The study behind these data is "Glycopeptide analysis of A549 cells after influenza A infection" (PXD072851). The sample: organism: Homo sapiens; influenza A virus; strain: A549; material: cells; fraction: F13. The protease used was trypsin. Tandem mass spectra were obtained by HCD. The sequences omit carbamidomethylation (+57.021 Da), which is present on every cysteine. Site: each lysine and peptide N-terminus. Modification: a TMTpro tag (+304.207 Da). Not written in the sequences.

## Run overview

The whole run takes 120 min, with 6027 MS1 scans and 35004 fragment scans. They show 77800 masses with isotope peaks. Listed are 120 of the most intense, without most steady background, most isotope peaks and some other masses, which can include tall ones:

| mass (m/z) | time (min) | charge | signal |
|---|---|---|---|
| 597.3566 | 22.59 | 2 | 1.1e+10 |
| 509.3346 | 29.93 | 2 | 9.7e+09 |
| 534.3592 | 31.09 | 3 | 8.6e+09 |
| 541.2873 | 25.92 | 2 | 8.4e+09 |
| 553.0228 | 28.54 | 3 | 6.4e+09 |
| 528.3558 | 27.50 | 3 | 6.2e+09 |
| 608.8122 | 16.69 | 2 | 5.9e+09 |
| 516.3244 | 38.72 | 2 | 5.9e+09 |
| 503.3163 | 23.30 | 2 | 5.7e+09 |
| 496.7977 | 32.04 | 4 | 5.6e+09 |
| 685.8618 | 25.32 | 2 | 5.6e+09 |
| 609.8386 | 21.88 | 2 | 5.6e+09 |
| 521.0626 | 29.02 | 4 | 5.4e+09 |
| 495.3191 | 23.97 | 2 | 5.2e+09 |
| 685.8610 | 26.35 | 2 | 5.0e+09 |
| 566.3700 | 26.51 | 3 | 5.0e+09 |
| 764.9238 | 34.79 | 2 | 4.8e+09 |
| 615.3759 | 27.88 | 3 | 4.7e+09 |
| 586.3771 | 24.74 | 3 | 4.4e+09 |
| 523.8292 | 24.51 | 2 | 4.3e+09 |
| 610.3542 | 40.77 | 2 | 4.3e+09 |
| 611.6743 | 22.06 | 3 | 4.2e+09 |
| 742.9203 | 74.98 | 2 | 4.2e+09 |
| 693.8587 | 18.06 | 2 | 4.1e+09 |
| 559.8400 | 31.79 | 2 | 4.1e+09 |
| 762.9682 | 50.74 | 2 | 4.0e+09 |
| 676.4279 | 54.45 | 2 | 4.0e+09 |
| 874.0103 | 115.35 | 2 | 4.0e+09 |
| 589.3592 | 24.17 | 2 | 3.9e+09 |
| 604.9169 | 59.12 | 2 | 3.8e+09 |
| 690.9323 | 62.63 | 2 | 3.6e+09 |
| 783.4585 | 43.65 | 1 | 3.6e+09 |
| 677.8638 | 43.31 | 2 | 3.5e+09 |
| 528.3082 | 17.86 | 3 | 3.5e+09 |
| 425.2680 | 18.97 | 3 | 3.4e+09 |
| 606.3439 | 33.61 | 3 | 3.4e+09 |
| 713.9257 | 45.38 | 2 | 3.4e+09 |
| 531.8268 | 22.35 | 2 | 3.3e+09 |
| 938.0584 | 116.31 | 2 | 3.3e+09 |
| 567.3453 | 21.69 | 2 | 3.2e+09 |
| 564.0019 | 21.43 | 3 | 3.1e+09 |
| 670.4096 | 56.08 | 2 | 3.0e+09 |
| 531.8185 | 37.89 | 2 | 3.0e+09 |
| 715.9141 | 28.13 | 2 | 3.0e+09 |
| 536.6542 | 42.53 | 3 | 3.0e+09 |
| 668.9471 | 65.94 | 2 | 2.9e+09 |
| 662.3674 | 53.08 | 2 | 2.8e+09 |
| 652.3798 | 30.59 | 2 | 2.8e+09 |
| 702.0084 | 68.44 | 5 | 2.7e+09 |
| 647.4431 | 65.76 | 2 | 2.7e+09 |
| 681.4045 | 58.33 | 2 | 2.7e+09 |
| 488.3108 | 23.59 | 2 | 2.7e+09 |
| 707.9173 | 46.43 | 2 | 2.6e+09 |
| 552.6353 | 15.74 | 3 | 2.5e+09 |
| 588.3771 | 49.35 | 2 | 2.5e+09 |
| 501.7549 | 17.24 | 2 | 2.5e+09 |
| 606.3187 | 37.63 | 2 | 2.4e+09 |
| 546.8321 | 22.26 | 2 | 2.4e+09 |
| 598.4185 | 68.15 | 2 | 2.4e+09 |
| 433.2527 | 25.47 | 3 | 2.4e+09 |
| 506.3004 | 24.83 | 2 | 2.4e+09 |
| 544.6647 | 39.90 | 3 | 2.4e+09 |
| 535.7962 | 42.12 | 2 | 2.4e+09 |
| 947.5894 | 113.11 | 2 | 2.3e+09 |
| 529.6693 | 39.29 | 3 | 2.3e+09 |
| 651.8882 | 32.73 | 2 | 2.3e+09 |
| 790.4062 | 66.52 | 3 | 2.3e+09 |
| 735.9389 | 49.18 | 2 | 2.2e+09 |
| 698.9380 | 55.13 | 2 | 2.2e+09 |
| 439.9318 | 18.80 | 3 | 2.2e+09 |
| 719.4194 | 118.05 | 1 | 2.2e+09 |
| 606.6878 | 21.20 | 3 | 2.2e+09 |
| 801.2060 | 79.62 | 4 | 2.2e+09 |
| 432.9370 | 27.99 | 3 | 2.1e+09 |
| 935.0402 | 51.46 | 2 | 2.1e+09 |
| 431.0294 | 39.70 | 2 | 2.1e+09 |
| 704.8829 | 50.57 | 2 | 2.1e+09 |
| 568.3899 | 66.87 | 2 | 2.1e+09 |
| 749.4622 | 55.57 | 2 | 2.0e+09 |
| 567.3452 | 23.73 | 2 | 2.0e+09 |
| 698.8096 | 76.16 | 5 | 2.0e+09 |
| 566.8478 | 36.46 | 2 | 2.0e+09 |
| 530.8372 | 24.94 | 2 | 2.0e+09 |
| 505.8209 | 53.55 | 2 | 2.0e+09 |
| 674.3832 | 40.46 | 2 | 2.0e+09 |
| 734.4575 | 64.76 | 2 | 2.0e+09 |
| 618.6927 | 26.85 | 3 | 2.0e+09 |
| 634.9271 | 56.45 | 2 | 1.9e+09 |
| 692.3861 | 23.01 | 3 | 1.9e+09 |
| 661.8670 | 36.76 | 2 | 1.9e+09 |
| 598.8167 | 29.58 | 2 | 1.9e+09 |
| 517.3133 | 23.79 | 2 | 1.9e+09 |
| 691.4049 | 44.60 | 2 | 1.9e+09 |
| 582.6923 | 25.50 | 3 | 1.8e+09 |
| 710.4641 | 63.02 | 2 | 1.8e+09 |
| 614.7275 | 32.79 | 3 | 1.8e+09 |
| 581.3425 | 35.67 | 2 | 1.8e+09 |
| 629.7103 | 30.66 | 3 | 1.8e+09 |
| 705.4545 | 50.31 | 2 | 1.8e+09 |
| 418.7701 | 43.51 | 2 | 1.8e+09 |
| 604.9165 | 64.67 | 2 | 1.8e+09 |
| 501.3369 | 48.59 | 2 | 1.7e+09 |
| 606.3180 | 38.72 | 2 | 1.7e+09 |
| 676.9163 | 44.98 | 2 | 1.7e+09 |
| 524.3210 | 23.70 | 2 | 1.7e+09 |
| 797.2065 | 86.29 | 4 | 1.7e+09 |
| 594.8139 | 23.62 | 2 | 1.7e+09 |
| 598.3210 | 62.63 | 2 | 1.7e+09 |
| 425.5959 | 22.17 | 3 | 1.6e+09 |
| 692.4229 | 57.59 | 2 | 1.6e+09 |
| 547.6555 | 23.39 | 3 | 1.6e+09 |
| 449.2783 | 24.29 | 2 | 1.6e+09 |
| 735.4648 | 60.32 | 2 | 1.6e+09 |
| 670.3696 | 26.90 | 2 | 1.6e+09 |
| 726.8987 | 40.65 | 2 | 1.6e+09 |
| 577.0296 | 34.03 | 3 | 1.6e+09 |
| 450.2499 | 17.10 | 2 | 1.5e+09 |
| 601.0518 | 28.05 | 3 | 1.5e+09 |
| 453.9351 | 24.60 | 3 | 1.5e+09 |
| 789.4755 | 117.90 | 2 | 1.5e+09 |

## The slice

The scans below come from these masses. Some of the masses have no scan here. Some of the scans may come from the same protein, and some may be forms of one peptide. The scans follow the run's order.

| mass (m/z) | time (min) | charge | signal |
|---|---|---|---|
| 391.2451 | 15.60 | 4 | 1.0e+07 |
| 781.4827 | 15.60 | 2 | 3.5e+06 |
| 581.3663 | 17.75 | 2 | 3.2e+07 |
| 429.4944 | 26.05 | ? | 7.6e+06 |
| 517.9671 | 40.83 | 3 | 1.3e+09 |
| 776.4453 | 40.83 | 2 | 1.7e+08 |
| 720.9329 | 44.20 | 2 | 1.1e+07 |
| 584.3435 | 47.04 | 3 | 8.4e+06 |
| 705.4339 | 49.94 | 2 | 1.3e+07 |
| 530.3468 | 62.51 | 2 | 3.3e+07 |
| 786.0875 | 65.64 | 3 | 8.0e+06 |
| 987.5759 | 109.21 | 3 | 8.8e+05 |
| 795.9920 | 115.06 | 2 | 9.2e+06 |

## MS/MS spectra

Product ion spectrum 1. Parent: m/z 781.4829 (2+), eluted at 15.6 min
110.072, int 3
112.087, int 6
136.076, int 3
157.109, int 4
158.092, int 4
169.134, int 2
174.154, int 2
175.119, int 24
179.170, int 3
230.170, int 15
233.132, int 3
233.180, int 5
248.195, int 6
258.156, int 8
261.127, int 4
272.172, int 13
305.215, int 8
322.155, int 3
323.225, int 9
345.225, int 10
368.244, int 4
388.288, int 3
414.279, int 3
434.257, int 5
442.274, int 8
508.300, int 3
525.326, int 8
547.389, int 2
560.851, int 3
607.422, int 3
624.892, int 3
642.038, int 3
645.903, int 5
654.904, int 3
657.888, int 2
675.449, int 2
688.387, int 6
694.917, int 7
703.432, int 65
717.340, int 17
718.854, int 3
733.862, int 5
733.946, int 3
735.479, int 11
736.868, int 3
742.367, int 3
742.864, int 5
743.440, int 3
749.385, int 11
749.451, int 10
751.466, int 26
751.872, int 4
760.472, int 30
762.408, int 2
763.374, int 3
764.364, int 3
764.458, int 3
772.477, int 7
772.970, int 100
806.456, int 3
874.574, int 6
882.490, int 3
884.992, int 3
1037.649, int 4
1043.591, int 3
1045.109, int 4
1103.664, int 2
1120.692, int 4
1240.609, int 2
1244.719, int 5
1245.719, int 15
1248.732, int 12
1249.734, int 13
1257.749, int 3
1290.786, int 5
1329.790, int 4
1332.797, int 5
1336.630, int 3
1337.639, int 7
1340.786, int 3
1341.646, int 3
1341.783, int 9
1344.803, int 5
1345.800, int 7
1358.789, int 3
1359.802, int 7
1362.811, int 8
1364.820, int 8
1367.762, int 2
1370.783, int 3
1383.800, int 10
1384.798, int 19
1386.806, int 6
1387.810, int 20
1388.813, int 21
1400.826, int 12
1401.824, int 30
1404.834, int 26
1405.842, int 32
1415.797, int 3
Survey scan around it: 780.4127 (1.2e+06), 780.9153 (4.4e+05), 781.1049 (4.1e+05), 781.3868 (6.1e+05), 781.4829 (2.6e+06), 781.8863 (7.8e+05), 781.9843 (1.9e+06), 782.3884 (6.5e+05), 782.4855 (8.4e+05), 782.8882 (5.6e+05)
Identified fragments:
* 175.119 = y1
* 272.172 = y2
* 525.326 = y4
* 688.387 = y5
* 1120.692 = y6
* 560.851 = y6²⁺
* 442.274 = b1
* 874.574 = b2
* 1037.649 = b3
* 1290.786 = b5
* 645.903 = b5²⁺
* 157.109 = y1-H2O
* 158.092 = y1-NH3
* 508.300 = y4-NH3
* 1103.664 = y6-NH3
* 414.279 = a1
* 772.477 = prec-H2O²⁺
* 772.970 = prec-NH3²⁺
* 110.072 = H immonium
* 112.087 = R-NH3 immonium
* 136.076 = Y immonium
* 305.215 = whole tag
Proposed peptides: {"HKYPRPR": 0.90}

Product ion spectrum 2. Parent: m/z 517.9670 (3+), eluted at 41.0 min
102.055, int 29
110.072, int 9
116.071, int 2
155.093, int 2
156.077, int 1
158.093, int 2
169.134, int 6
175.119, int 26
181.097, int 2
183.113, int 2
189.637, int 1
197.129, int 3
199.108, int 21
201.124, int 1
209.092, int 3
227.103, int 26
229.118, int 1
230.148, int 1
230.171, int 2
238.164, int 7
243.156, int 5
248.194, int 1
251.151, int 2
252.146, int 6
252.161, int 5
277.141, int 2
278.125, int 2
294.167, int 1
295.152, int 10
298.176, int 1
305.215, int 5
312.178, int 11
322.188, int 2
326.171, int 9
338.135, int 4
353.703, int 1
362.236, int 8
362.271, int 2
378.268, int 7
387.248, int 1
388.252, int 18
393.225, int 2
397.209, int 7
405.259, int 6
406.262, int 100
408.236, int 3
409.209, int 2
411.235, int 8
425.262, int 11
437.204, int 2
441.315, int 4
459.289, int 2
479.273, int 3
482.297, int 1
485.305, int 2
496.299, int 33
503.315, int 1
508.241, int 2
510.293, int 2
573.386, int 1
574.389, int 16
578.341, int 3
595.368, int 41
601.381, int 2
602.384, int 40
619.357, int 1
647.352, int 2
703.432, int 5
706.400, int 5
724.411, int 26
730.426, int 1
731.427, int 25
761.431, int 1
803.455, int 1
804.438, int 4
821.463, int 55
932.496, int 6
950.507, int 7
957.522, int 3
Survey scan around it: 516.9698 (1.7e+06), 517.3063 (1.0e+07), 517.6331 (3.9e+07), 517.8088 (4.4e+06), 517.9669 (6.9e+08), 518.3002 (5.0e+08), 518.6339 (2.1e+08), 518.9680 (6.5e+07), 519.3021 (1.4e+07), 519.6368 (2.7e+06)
Identified fragments:
* 175.119 = y1
* 312.178 = y2
* 425.262 = y3
* 496.299 = y4
* 595.368 = y5
* 724.411 = y6
* 821.463 = y7
* 411.235 = y7²⁺
* 950.507 = y8
* 406.262 = b1
* 503.315 = b2
* 602.384 = b3
* 731.427 = b4
* 957.522 = b6
* 158.093 = y1-NH3
* 294.167 = y2-H2O
* 295.152 = y2-NH3
* 408.236 = y3-NH3
* 479.273 = y4-NH3
* 578.341 = y5-NH3
* 706.400 = y6-H2O
* 353.703 = y6-H2O²⁺
* 803.455 = y7-H2O
* 804.438 = y7-NH3
* 932.496 = y8-H2O
* 485.305 = b2-H2O
* 378.268 = a1
* 574.389 = a3
* 703.432 = a4
* 169.134 = internal PV-CO
* 197.129 = internal PV
* 199.108 = internal EP-CO
* 201.124 = internal VE-CO
* 209.092 = internal EP-H2O
* 227.103 = internal EP
* 229.118 = internal VE
* 251.151 = internal IH
* 322.188 = internal AIH
* 326.171 = internal PVE
* 397.209 = internal PEVA
* 510.293 = internal PEVAI
* 647.352 = internal PEVAIH
* 102.055 = E immonium
* 110.072 = H immonium
* 305.215 = whole tag
Proposed peptides: {"TPVEPEVAIHR": 0.99}

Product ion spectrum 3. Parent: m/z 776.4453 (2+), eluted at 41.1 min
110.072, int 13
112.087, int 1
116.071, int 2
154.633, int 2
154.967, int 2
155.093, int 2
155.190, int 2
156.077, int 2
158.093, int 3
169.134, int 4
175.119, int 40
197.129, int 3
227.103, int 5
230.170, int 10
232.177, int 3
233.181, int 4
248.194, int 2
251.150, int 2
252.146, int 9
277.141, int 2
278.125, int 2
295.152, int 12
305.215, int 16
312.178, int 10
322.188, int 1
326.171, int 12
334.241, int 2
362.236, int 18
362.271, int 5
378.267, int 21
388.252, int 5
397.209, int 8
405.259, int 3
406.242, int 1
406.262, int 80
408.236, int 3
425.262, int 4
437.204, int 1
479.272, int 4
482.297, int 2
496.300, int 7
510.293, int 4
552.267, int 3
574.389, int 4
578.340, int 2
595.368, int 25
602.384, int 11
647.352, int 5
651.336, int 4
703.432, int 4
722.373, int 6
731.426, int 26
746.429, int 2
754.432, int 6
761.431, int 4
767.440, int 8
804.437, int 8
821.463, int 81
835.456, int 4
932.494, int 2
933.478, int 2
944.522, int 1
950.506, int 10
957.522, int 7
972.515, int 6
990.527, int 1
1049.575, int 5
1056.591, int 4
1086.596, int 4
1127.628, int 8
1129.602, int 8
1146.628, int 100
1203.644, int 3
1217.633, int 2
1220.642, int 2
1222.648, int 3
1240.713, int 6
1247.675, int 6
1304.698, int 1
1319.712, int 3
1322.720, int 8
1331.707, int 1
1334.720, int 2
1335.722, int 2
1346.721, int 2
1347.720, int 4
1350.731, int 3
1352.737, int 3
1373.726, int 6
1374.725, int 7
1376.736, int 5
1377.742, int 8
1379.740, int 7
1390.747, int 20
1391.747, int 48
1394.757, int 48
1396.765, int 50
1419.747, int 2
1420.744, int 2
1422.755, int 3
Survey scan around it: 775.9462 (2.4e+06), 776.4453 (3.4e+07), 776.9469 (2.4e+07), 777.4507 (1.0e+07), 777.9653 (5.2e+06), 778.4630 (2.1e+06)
Same neutral mass as scan 2, in a different charge state and at about the same time. The peaks in common include that scan's b6, y1, y2, y3, y4, y5, y7 and y8.
Identified fragments:
* 175.119 = y1
* 312.178 = y2
* 425.262 = y3
* 496.300 = y4
* 595.368 = y5
* 821.463 = y7
* 950.506 = y8
* 1049.575 = y9
* 1146.628 = y10
* 406.262 = b1
* 602.384 = b3
* 731.426 = b4
* 957.522 = b6
* 1056.591 = b7
* 1127.628 = b8
* 1240.713 = b9
* 158.093 = y1-NH3
* 295.152 = y2-NH3
* 408.236 = y3-NH3
* 479.272 = y4-NH3
* 578.340 = y5-NH3
* 804.437 = y7-NH3
* 932.494 = y8-H2O
* 933.478 = y8-NH3
* 1129.602 = y10-NH3
* 378.267 = a1
* 574.389 = a3
* 703.432 = a4
* 767.440 = prec-H2O²⁺
* 169.134 = internal PV-CO
* 197.129 = internal PV
* 227.103 = internal EP
* 251.150 = internal IH
* 322.188 = internal AIH
* 326.171 = internal PVE
* 397.209 = internal PEVA
* 510.293 = internal PEVAI
* 552.267 = internal PVEPE
* 647.352 = internal PEVAIH
* 651.336 = internal PVEPEV
* 110.072 = H immonium
* 112.087 = R-NH3 immonium
* 305.215 = whole tag
Proposed peptides: {"TPVEPEVAIHR": 0.99}

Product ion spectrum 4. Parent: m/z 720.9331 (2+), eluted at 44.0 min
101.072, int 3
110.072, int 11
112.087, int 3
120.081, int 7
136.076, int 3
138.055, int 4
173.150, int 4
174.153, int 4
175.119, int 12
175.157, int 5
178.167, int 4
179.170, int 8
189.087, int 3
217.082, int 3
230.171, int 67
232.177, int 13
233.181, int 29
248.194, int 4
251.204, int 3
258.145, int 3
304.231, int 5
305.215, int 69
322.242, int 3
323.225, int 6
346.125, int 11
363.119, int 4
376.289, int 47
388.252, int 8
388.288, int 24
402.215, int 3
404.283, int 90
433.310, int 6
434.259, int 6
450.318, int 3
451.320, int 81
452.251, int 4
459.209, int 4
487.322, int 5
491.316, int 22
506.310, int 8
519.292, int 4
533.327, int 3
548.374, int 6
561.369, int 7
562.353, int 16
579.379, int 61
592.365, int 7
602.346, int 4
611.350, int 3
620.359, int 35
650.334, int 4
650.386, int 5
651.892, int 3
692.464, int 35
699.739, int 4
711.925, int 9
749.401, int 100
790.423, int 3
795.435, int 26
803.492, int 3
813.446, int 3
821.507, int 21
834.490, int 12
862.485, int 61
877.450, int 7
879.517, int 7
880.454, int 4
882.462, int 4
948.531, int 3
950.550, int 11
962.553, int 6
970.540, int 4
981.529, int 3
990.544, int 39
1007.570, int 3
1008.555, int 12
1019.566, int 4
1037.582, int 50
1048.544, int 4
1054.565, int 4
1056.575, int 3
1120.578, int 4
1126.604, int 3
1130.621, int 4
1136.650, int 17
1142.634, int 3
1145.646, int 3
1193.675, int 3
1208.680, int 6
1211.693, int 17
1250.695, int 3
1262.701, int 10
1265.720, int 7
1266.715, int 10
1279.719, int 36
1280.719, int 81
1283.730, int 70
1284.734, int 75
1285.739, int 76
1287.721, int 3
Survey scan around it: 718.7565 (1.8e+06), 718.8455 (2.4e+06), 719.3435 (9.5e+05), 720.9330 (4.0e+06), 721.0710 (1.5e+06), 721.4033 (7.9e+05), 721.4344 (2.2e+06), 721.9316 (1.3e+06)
Identified fragments:
* 451.320 = y1
* 579.379 = y2
* 692.464 = y3
* 821.507 = y4
* 950.550 = y5
* 1037.582 = y6
* 519.292 = y6²⁺
* 404.283 = b1
* 491.316 = b2
* 620.359 = b3
* 749.401 = b4
* 862.485 = b5
* 990.544 = b6
* 433.310 = y1-H2O
* 561.369 = y2-H2O
* 562.353 = y2-NH3
* 803.492 = y4-H2O
* 1019.566 = y6-H2O
* 602.346 = b3-H2O
* 376.289 = a1
* 592.365 = a3
* 834.490 = a5
* 962.553 = a6
* 711.925 = prec-H2O²⁺
* 189.087 = internal SE-CO
* 217.082 = internal SE
* 346.125 = internal SEE
* 459.209 = internal SEEI
* 101.072 = Q immonium
* 305.215 = whole tag
Proposed peptides: {"VSEEIQK": 0.99}

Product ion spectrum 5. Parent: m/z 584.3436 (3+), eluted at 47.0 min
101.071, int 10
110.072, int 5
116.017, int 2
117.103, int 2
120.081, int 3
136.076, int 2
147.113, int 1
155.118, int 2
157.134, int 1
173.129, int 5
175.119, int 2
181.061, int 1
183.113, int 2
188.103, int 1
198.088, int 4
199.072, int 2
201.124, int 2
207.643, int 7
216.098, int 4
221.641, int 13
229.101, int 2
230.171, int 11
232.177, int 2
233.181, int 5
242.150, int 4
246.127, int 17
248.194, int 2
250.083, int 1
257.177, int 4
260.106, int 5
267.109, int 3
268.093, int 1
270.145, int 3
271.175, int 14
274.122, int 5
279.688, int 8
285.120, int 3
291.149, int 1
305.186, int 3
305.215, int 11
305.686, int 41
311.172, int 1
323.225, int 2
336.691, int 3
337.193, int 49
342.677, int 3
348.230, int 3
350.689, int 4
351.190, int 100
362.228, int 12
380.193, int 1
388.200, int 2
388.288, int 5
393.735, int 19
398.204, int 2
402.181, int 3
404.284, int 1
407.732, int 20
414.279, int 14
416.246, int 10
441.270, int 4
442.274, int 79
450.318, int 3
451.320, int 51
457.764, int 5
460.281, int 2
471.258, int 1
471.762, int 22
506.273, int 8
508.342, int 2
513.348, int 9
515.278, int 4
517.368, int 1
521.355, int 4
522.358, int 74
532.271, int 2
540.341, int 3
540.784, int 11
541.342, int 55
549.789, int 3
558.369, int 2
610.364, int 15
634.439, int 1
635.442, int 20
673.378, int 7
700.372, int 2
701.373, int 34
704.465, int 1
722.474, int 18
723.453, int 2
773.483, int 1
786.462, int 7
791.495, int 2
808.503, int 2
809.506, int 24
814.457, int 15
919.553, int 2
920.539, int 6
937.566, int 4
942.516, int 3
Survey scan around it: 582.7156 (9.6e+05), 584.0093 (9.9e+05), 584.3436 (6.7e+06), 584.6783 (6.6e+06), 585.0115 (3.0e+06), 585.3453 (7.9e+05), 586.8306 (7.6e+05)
Identified fragments:
* 451.320 = y1
* 522.358 = y2
* 635.442 = y3
* 722.474 = y4
* 809.506 = y5
* 937.566 = y6
* 442.274 = b1
* 221.641 = b1²⁺
* 541.342 = b2
* 271.175 = b2²⁺
* 701.373 = b3
* 351.190 = b3²⁺
* 814.457 = b4
* 407.732 = b4²⁺
* 942.516 = b5
* 471.762 = b5²⁺
* 515.278 = b6²⁺
* 704.465 = y4-H2O
* 791.495 = y5-H2O
* 919.553 = y6-H2O
* 920.539 = y6-NH3
* 460.281 = y6-H2O²⁺
* 506.273 = b6-H2O²⁺
* 549.789 = b7-H2O²⁺
* 414.279 = a1
* 513.348 = a2
* 673.378 = a3
* 786.462 = a4
* 173.129 = internal SL-CO
* 183.113 = internal SL-H2O
* 188.103 = internal QS-CO
* 198.088 = internal QS-H2O
* 201.124 = internal SL
* 216.098 = internal QS
* 242.150 = internal IQ
* 246.127 = internal CI-CO
* 260.106 = internal VC
* 274.122 = internal CI
* 402.181 = internal CIQ
* 101.071 = Q immonium
* 110.072 = H immonium
* 305.215 = whole tag
Proposed peptides: {"HVCIQSSLAK": 0.99}

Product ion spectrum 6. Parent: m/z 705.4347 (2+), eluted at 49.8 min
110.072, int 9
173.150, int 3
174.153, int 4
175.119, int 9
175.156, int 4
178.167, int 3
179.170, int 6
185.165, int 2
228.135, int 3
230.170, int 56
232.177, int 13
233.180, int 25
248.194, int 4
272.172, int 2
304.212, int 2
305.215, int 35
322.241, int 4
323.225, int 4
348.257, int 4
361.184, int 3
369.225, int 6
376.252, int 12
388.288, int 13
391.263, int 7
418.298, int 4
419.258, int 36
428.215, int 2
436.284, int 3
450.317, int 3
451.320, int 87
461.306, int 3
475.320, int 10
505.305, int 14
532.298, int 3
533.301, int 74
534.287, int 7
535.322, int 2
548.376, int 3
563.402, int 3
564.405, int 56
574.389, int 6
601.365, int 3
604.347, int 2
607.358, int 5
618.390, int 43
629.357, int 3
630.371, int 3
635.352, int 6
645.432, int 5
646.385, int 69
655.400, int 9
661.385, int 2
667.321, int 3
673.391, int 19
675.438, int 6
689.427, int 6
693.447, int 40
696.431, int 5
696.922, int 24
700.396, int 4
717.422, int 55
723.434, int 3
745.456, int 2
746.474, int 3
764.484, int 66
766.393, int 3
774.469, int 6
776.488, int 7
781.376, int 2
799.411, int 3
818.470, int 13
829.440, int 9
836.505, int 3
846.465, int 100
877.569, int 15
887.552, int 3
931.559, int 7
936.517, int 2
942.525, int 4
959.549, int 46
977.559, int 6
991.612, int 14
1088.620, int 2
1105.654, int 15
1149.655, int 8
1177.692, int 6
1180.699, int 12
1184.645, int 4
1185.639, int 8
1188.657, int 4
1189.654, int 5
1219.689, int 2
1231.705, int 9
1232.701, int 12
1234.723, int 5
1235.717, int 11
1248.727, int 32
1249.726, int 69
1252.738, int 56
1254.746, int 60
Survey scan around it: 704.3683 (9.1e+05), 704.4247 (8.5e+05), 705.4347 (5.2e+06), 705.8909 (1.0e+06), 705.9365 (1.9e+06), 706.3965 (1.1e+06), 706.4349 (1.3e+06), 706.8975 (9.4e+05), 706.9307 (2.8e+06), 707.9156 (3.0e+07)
Identified fragments:
* 451.320 = y1
* 564.405 = y2
* 693.447 = y3
* 764.484 = y4
* 877.569 = y5
* 991.612 = y6
* 419.258 = b1
* 533.301 = b2
* 646.385 = b3
* 717.422 = b4
* 846.465 = b5
* 959.549 = b6
* 675.438 = y3-H2O
* 746.474 = y4-H2O
* 629.357 = b3-NH3
* 700.396 = b4-NH3
* 829.440 = b5-NH3
* 942.525 = b6-NH3
* 391.263 = a1
* 505.305 = a2
* 618.390 = a3
* 689.427 = a4
* 818.470 = a5
* 931.559 = a6
* 696.431 = prec-H2O²⁺
* 696.922 = prec-NH3²⁺
* 228.135 = internal NI
* 428.215 = internal NIAE
* 305.215 = whole tag
Proposed peptides: {"NNIAEIK": 0.99}

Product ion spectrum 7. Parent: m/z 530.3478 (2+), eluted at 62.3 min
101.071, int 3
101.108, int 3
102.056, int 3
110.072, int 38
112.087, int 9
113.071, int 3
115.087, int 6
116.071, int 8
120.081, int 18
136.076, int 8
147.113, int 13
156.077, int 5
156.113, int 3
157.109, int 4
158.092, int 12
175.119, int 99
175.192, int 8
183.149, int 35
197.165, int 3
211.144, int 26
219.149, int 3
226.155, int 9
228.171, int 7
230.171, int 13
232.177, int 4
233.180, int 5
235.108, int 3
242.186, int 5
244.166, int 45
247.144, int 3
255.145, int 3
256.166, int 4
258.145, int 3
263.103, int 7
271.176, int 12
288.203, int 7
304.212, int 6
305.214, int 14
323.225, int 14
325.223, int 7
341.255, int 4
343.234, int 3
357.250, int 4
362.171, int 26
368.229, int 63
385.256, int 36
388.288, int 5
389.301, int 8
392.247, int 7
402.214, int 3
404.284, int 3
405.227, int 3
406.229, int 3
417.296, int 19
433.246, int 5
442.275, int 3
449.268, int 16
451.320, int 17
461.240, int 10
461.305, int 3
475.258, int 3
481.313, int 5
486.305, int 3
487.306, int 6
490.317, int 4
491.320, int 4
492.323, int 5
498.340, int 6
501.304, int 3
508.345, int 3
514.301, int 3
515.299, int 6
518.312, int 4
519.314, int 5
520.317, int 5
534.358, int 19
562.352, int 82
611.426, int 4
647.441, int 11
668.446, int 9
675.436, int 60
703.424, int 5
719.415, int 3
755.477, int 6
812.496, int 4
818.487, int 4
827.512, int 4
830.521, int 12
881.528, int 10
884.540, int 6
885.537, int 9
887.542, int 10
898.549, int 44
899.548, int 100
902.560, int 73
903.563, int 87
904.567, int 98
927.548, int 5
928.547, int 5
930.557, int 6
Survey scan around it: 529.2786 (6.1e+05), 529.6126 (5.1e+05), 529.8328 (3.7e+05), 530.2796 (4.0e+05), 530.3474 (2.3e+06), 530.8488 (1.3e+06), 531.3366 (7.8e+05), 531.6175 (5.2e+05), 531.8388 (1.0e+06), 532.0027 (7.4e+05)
Identified fragments:
* 175.119 = y1
* 288.203 = y2
* 385.256 = y3
* 498.340 = y4
* 611.426 = y5
* 668.446 = y6
* 392.247 = b1
* 449.268 = b2
* 562.352 = b3
* 675.436 = b4
* 157.109 = y1-H2O
* 158.092 = y1-NH3
* 271.176 = y2-NH3
* 368.229 = y3-NH3
* 481.313 = y4-NH3
* 534.358 = a3
* 647.441 = a4
* 112.087 = R-NH3 immonium
* 305.214 = whole tag
Proposed peptides: {"SGLIPIR": 0.99}

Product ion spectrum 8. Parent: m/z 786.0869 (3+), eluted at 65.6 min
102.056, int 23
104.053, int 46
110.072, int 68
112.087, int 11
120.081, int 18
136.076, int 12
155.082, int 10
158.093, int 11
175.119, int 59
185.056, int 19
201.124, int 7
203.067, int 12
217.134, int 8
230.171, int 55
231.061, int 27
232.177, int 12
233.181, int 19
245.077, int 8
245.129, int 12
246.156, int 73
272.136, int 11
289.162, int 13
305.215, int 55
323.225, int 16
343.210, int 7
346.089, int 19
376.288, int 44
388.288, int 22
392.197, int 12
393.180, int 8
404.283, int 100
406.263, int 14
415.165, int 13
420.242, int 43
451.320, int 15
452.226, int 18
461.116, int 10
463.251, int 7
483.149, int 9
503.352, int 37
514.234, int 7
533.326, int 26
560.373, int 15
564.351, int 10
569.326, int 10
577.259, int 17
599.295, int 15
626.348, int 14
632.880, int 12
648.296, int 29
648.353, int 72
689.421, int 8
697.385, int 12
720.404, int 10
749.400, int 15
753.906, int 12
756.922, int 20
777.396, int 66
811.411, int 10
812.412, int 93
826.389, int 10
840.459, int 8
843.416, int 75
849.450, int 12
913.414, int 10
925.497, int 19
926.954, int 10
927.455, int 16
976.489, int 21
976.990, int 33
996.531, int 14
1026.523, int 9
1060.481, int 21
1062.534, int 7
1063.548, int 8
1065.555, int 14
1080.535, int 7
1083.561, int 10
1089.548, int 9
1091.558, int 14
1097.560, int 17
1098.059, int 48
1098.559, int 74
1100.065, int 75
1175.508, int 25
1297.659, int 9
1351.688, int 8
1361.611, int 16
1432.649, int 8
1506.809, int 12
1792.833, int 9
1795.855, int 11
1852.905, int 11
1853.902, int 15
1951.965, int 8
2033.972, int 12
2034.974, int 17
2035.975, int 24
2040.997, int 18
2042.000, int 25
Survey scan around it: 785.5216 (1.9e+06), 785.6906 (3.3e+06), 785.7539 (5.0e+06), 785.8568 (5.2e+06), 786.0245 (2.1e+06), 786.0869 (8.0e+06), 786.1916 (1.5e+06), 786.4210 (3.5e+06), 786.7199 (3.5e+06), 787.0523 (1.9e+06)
Identified fragments:
* 175.119 = y1
* 289.162 = y2
* 452.226 = y3
* 599.295 = y4
* 843.416 = y6
* 1506.809 = y10
* 753.906 = y10²⁺
* 1852.905 = y13
* 926.954 = y13²⁺
* 1951.965 = y14
* 976.489 = y14²⁺
* 404.283 = b1
* 503.352 = b2
* 560.373 = b3
* 720.404 = b4
* 849.450 = b5
* 1080.535 = b8
* 756.922 = b9²⁺
* 158.093 = y1-NH3
* 272.136 = y2-NH3
* 826.389 = y6-NH3
* 376.288 = a1
* 392.197 = internal PFF
* 102.056 = E immonium
* 112.087 = R-NH3 immonium
* 120.081 = F immonium
* 136.076 = Y immonium
* 305.215 = whole tag
* 927.455 = y13²⁺ 13C
* 976.990 = y14²⁺ 13C
* 1853.902 = y13 13C
Proposed peptides: {"VVGCEGSSKPFFYNR as its M+1 isotope": 0.99}

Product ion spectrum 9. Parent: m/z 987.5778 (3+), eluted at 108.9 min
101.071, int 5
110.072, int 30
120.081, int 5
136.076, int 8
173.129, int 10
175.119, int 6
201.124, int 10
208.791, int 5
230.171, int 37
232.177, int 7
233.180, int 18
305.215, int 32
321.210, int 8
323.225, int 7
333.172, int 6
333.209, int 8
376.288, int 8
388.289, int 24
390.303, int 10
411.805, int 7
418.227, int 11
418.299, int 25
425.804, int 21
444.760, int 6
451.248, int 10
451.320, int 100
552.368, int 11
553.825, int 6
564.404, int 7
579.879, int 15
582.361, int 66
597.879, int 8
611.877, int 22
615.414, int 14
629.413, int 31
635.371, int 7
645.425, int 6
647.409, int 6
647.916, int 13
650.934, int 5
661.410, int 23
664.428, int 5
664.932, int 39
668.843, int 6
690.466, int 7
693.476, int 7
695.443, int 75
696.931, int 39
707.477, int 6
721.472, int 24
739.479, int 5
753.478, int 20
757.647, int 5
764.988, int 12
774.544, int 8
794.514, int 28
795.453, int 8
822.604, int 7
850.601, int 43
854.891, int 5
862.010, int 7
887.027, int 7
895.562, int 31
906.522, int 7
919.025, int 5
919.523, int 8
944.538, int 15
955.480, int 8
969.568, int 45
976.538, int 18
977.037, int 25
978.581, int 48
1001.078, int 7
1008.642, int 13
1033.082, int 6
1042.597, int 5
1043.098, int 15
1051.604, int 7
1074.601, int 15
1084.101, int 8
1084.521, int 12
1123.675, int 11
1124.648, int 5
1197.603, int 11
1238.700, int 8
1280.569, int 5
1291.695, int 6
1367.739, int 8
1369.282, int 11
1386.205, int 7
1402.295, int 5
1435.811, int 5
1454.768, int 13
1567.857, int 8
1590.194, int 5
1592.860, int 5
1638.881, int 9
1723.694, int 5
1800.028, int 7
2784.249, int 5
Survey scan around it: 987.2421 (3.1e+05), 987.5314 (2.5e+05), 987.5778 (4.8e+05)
Identified fragments:
* 451.320 = y1
* 582.361 = y2
* 695.443 = y3
* 794.514 = y4
* 895.562 = y5
* 1008.642 = y6
* 1123.675 = y7
* 1238.700 = y8
* 1367.739 = y9
* 1454.768 = y10
* 1567.857 = y11
* 1638.881 = y12
* 418.299 = b1
* 850.601 = b2
* 425.804 = b2²⁺
* 611.877 = b5²⁺
* 661.410 = b6²⁺
* 696.931 = b7²⁺
* 753.478 = b8²⁺
* 919.025 = b11²⁺
* 976.538 = b12²⁺
* 1033.082 = b13²⁺
* 553.825 = y7-NH3²⁺
* 1074.601 = b14-H2O²⁺
* 390.303 = a1
* 822.604 = a2
* 173.129 = internal LS-CO
* 201.124 = internal LS
* 101.071 = Q immonium
* 305.215 = whole tag
* 919.523 = b11²⁺ 13C
* 977.037 = b12²⁺ 13C
Proposed peptides: {"LKPM[+15.9949]QVALSEDDLTVLMK as its M+1 isotope": 0.99}

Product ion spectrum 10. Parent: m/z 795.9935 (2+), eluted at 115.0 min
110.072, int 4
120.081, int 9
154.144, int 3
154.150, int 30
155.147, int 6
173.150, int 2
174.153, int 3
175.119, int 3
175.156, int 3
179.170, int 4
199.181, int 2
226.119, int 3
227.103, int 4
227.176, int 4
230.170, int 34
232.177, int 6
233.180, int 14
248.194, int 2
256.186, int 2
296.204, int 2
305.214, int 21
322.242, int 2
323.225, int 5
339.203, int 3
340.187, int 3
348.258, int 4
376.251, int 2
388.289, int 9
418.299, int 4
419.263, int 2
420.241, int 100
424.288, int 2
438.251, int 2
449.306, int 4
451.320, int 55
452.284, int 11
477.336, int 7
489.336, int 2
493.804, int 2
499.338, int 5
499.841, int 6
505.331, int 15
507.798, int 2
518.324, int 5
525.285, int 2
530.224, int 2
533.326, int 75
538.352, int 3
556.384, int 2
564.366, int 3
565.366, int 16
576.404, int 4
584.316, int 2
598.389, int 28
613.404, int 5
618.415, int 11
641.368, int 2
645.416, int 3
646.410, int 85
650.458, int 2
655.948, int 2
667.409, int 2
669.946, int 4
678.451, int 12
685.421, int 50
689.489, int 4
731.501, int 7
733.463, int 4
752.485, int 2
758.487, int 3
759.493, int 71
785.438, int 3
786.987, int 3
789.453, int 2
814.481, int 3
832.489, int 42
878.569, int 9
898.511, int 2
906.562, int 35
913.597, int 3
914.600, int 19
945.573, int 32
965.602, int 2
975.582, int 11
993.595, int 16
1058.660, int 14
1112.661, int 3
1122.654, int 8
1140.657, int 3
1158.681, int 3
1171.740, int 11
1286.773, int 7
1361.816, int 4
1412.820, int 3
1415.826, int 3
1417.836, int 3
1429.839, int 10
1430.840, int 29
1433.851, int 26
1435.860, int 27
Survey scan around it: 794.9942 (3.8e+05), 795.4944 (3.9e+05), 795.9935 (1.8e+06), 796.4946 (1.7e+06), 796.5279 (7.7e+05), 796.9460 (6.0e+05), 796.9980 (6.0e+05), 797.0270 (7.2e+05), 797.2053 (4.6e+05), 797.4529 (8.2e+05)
Identified fragments:
* 451.320 = y1
* 598.389 = y2
* 685.421 = y3
* 832.489 = y4
* 945.573 = y5
* 1058.660 = y6
* 1171.740 = y7
* 420.241 = b1
* 533.326 = b2
* 646.410 = b3
* 759.493 = b4
* 906.562 = b5
* 993.595 = b6
* 1140.657 = b7
* 667.409 = y3-H2O
* 814.481 = y4-H2O
* 975.582 = b6-H2O
* 1122.654 = b7-H2O
* 505.331 = a2
* 618.415 = a3
* 731.501 = a4
* 878.569 = a5
* 965.602 = a6
* 1112.661 = a7
* 786.987 = prec-H2O²⁺
* 199.181 = internal II-CO
* 227.176 = internal II
* 120.081 = F immonium
* 305.214 = whole tag
Proposed peptides: {"DIILFSFK": 0.99}

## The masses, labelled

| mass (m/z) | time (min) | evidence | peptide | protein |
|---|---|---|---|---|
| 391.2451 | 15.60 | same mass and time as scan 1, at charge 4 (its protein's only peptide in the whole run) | HKYPRPR | UQCC2 (rests on one peptide) |
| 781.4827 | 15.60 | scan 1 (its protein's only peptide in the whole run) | HKYPRPR | UQCC2 (rests on one peptide) |
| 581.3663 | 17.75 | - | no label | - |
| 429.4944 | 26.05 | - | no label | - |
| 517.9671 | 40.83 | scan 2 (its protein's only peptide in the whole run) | TPVEPEVAIHR | RPS20 (rests on one peptide) |
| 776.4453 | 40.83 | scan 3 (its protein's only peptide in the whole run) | TPVEPEVAIHR | RPS20 (rests on one peptide) |
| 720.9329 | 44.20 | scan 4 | VSEEIQK | VPS13C |
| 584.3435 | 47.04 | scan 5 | HVCIQSSLAK | SRBD1 |
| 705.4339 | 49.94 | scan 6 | NNIAEIK | VPS13C |
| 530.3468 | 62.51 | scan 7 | SGLIPIR | SRBD1 |
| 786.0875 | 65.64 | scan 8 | VVGCEGSSKPFFYNR as its M+1 isotope | VPS13C |
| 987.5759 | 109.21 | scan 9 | LKPM[+15.9949]QVALSEDDLTVLMK as its M+1 isotope | VPS13C |
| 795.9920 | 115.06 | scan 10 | DIILFSFK | VPS13C |

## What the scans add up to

- Scans 4, 6, 8, 9 and 10: 5 peptides of Intermembrane lipid transfer protein VPS13C (VPS13C, Q709C8). These scans cover residues 421-427, 1102-1108, 1863-1880, 2799-2806 and 2922-2936 of its 3753 residues.
- Scans 5 and 7: 2 peptides of S1 RNA-binding domain-containing protein 1 (SRBD1, Q8N5C6). These scans cover residues 395-404 and 943-949 of its 995 residues.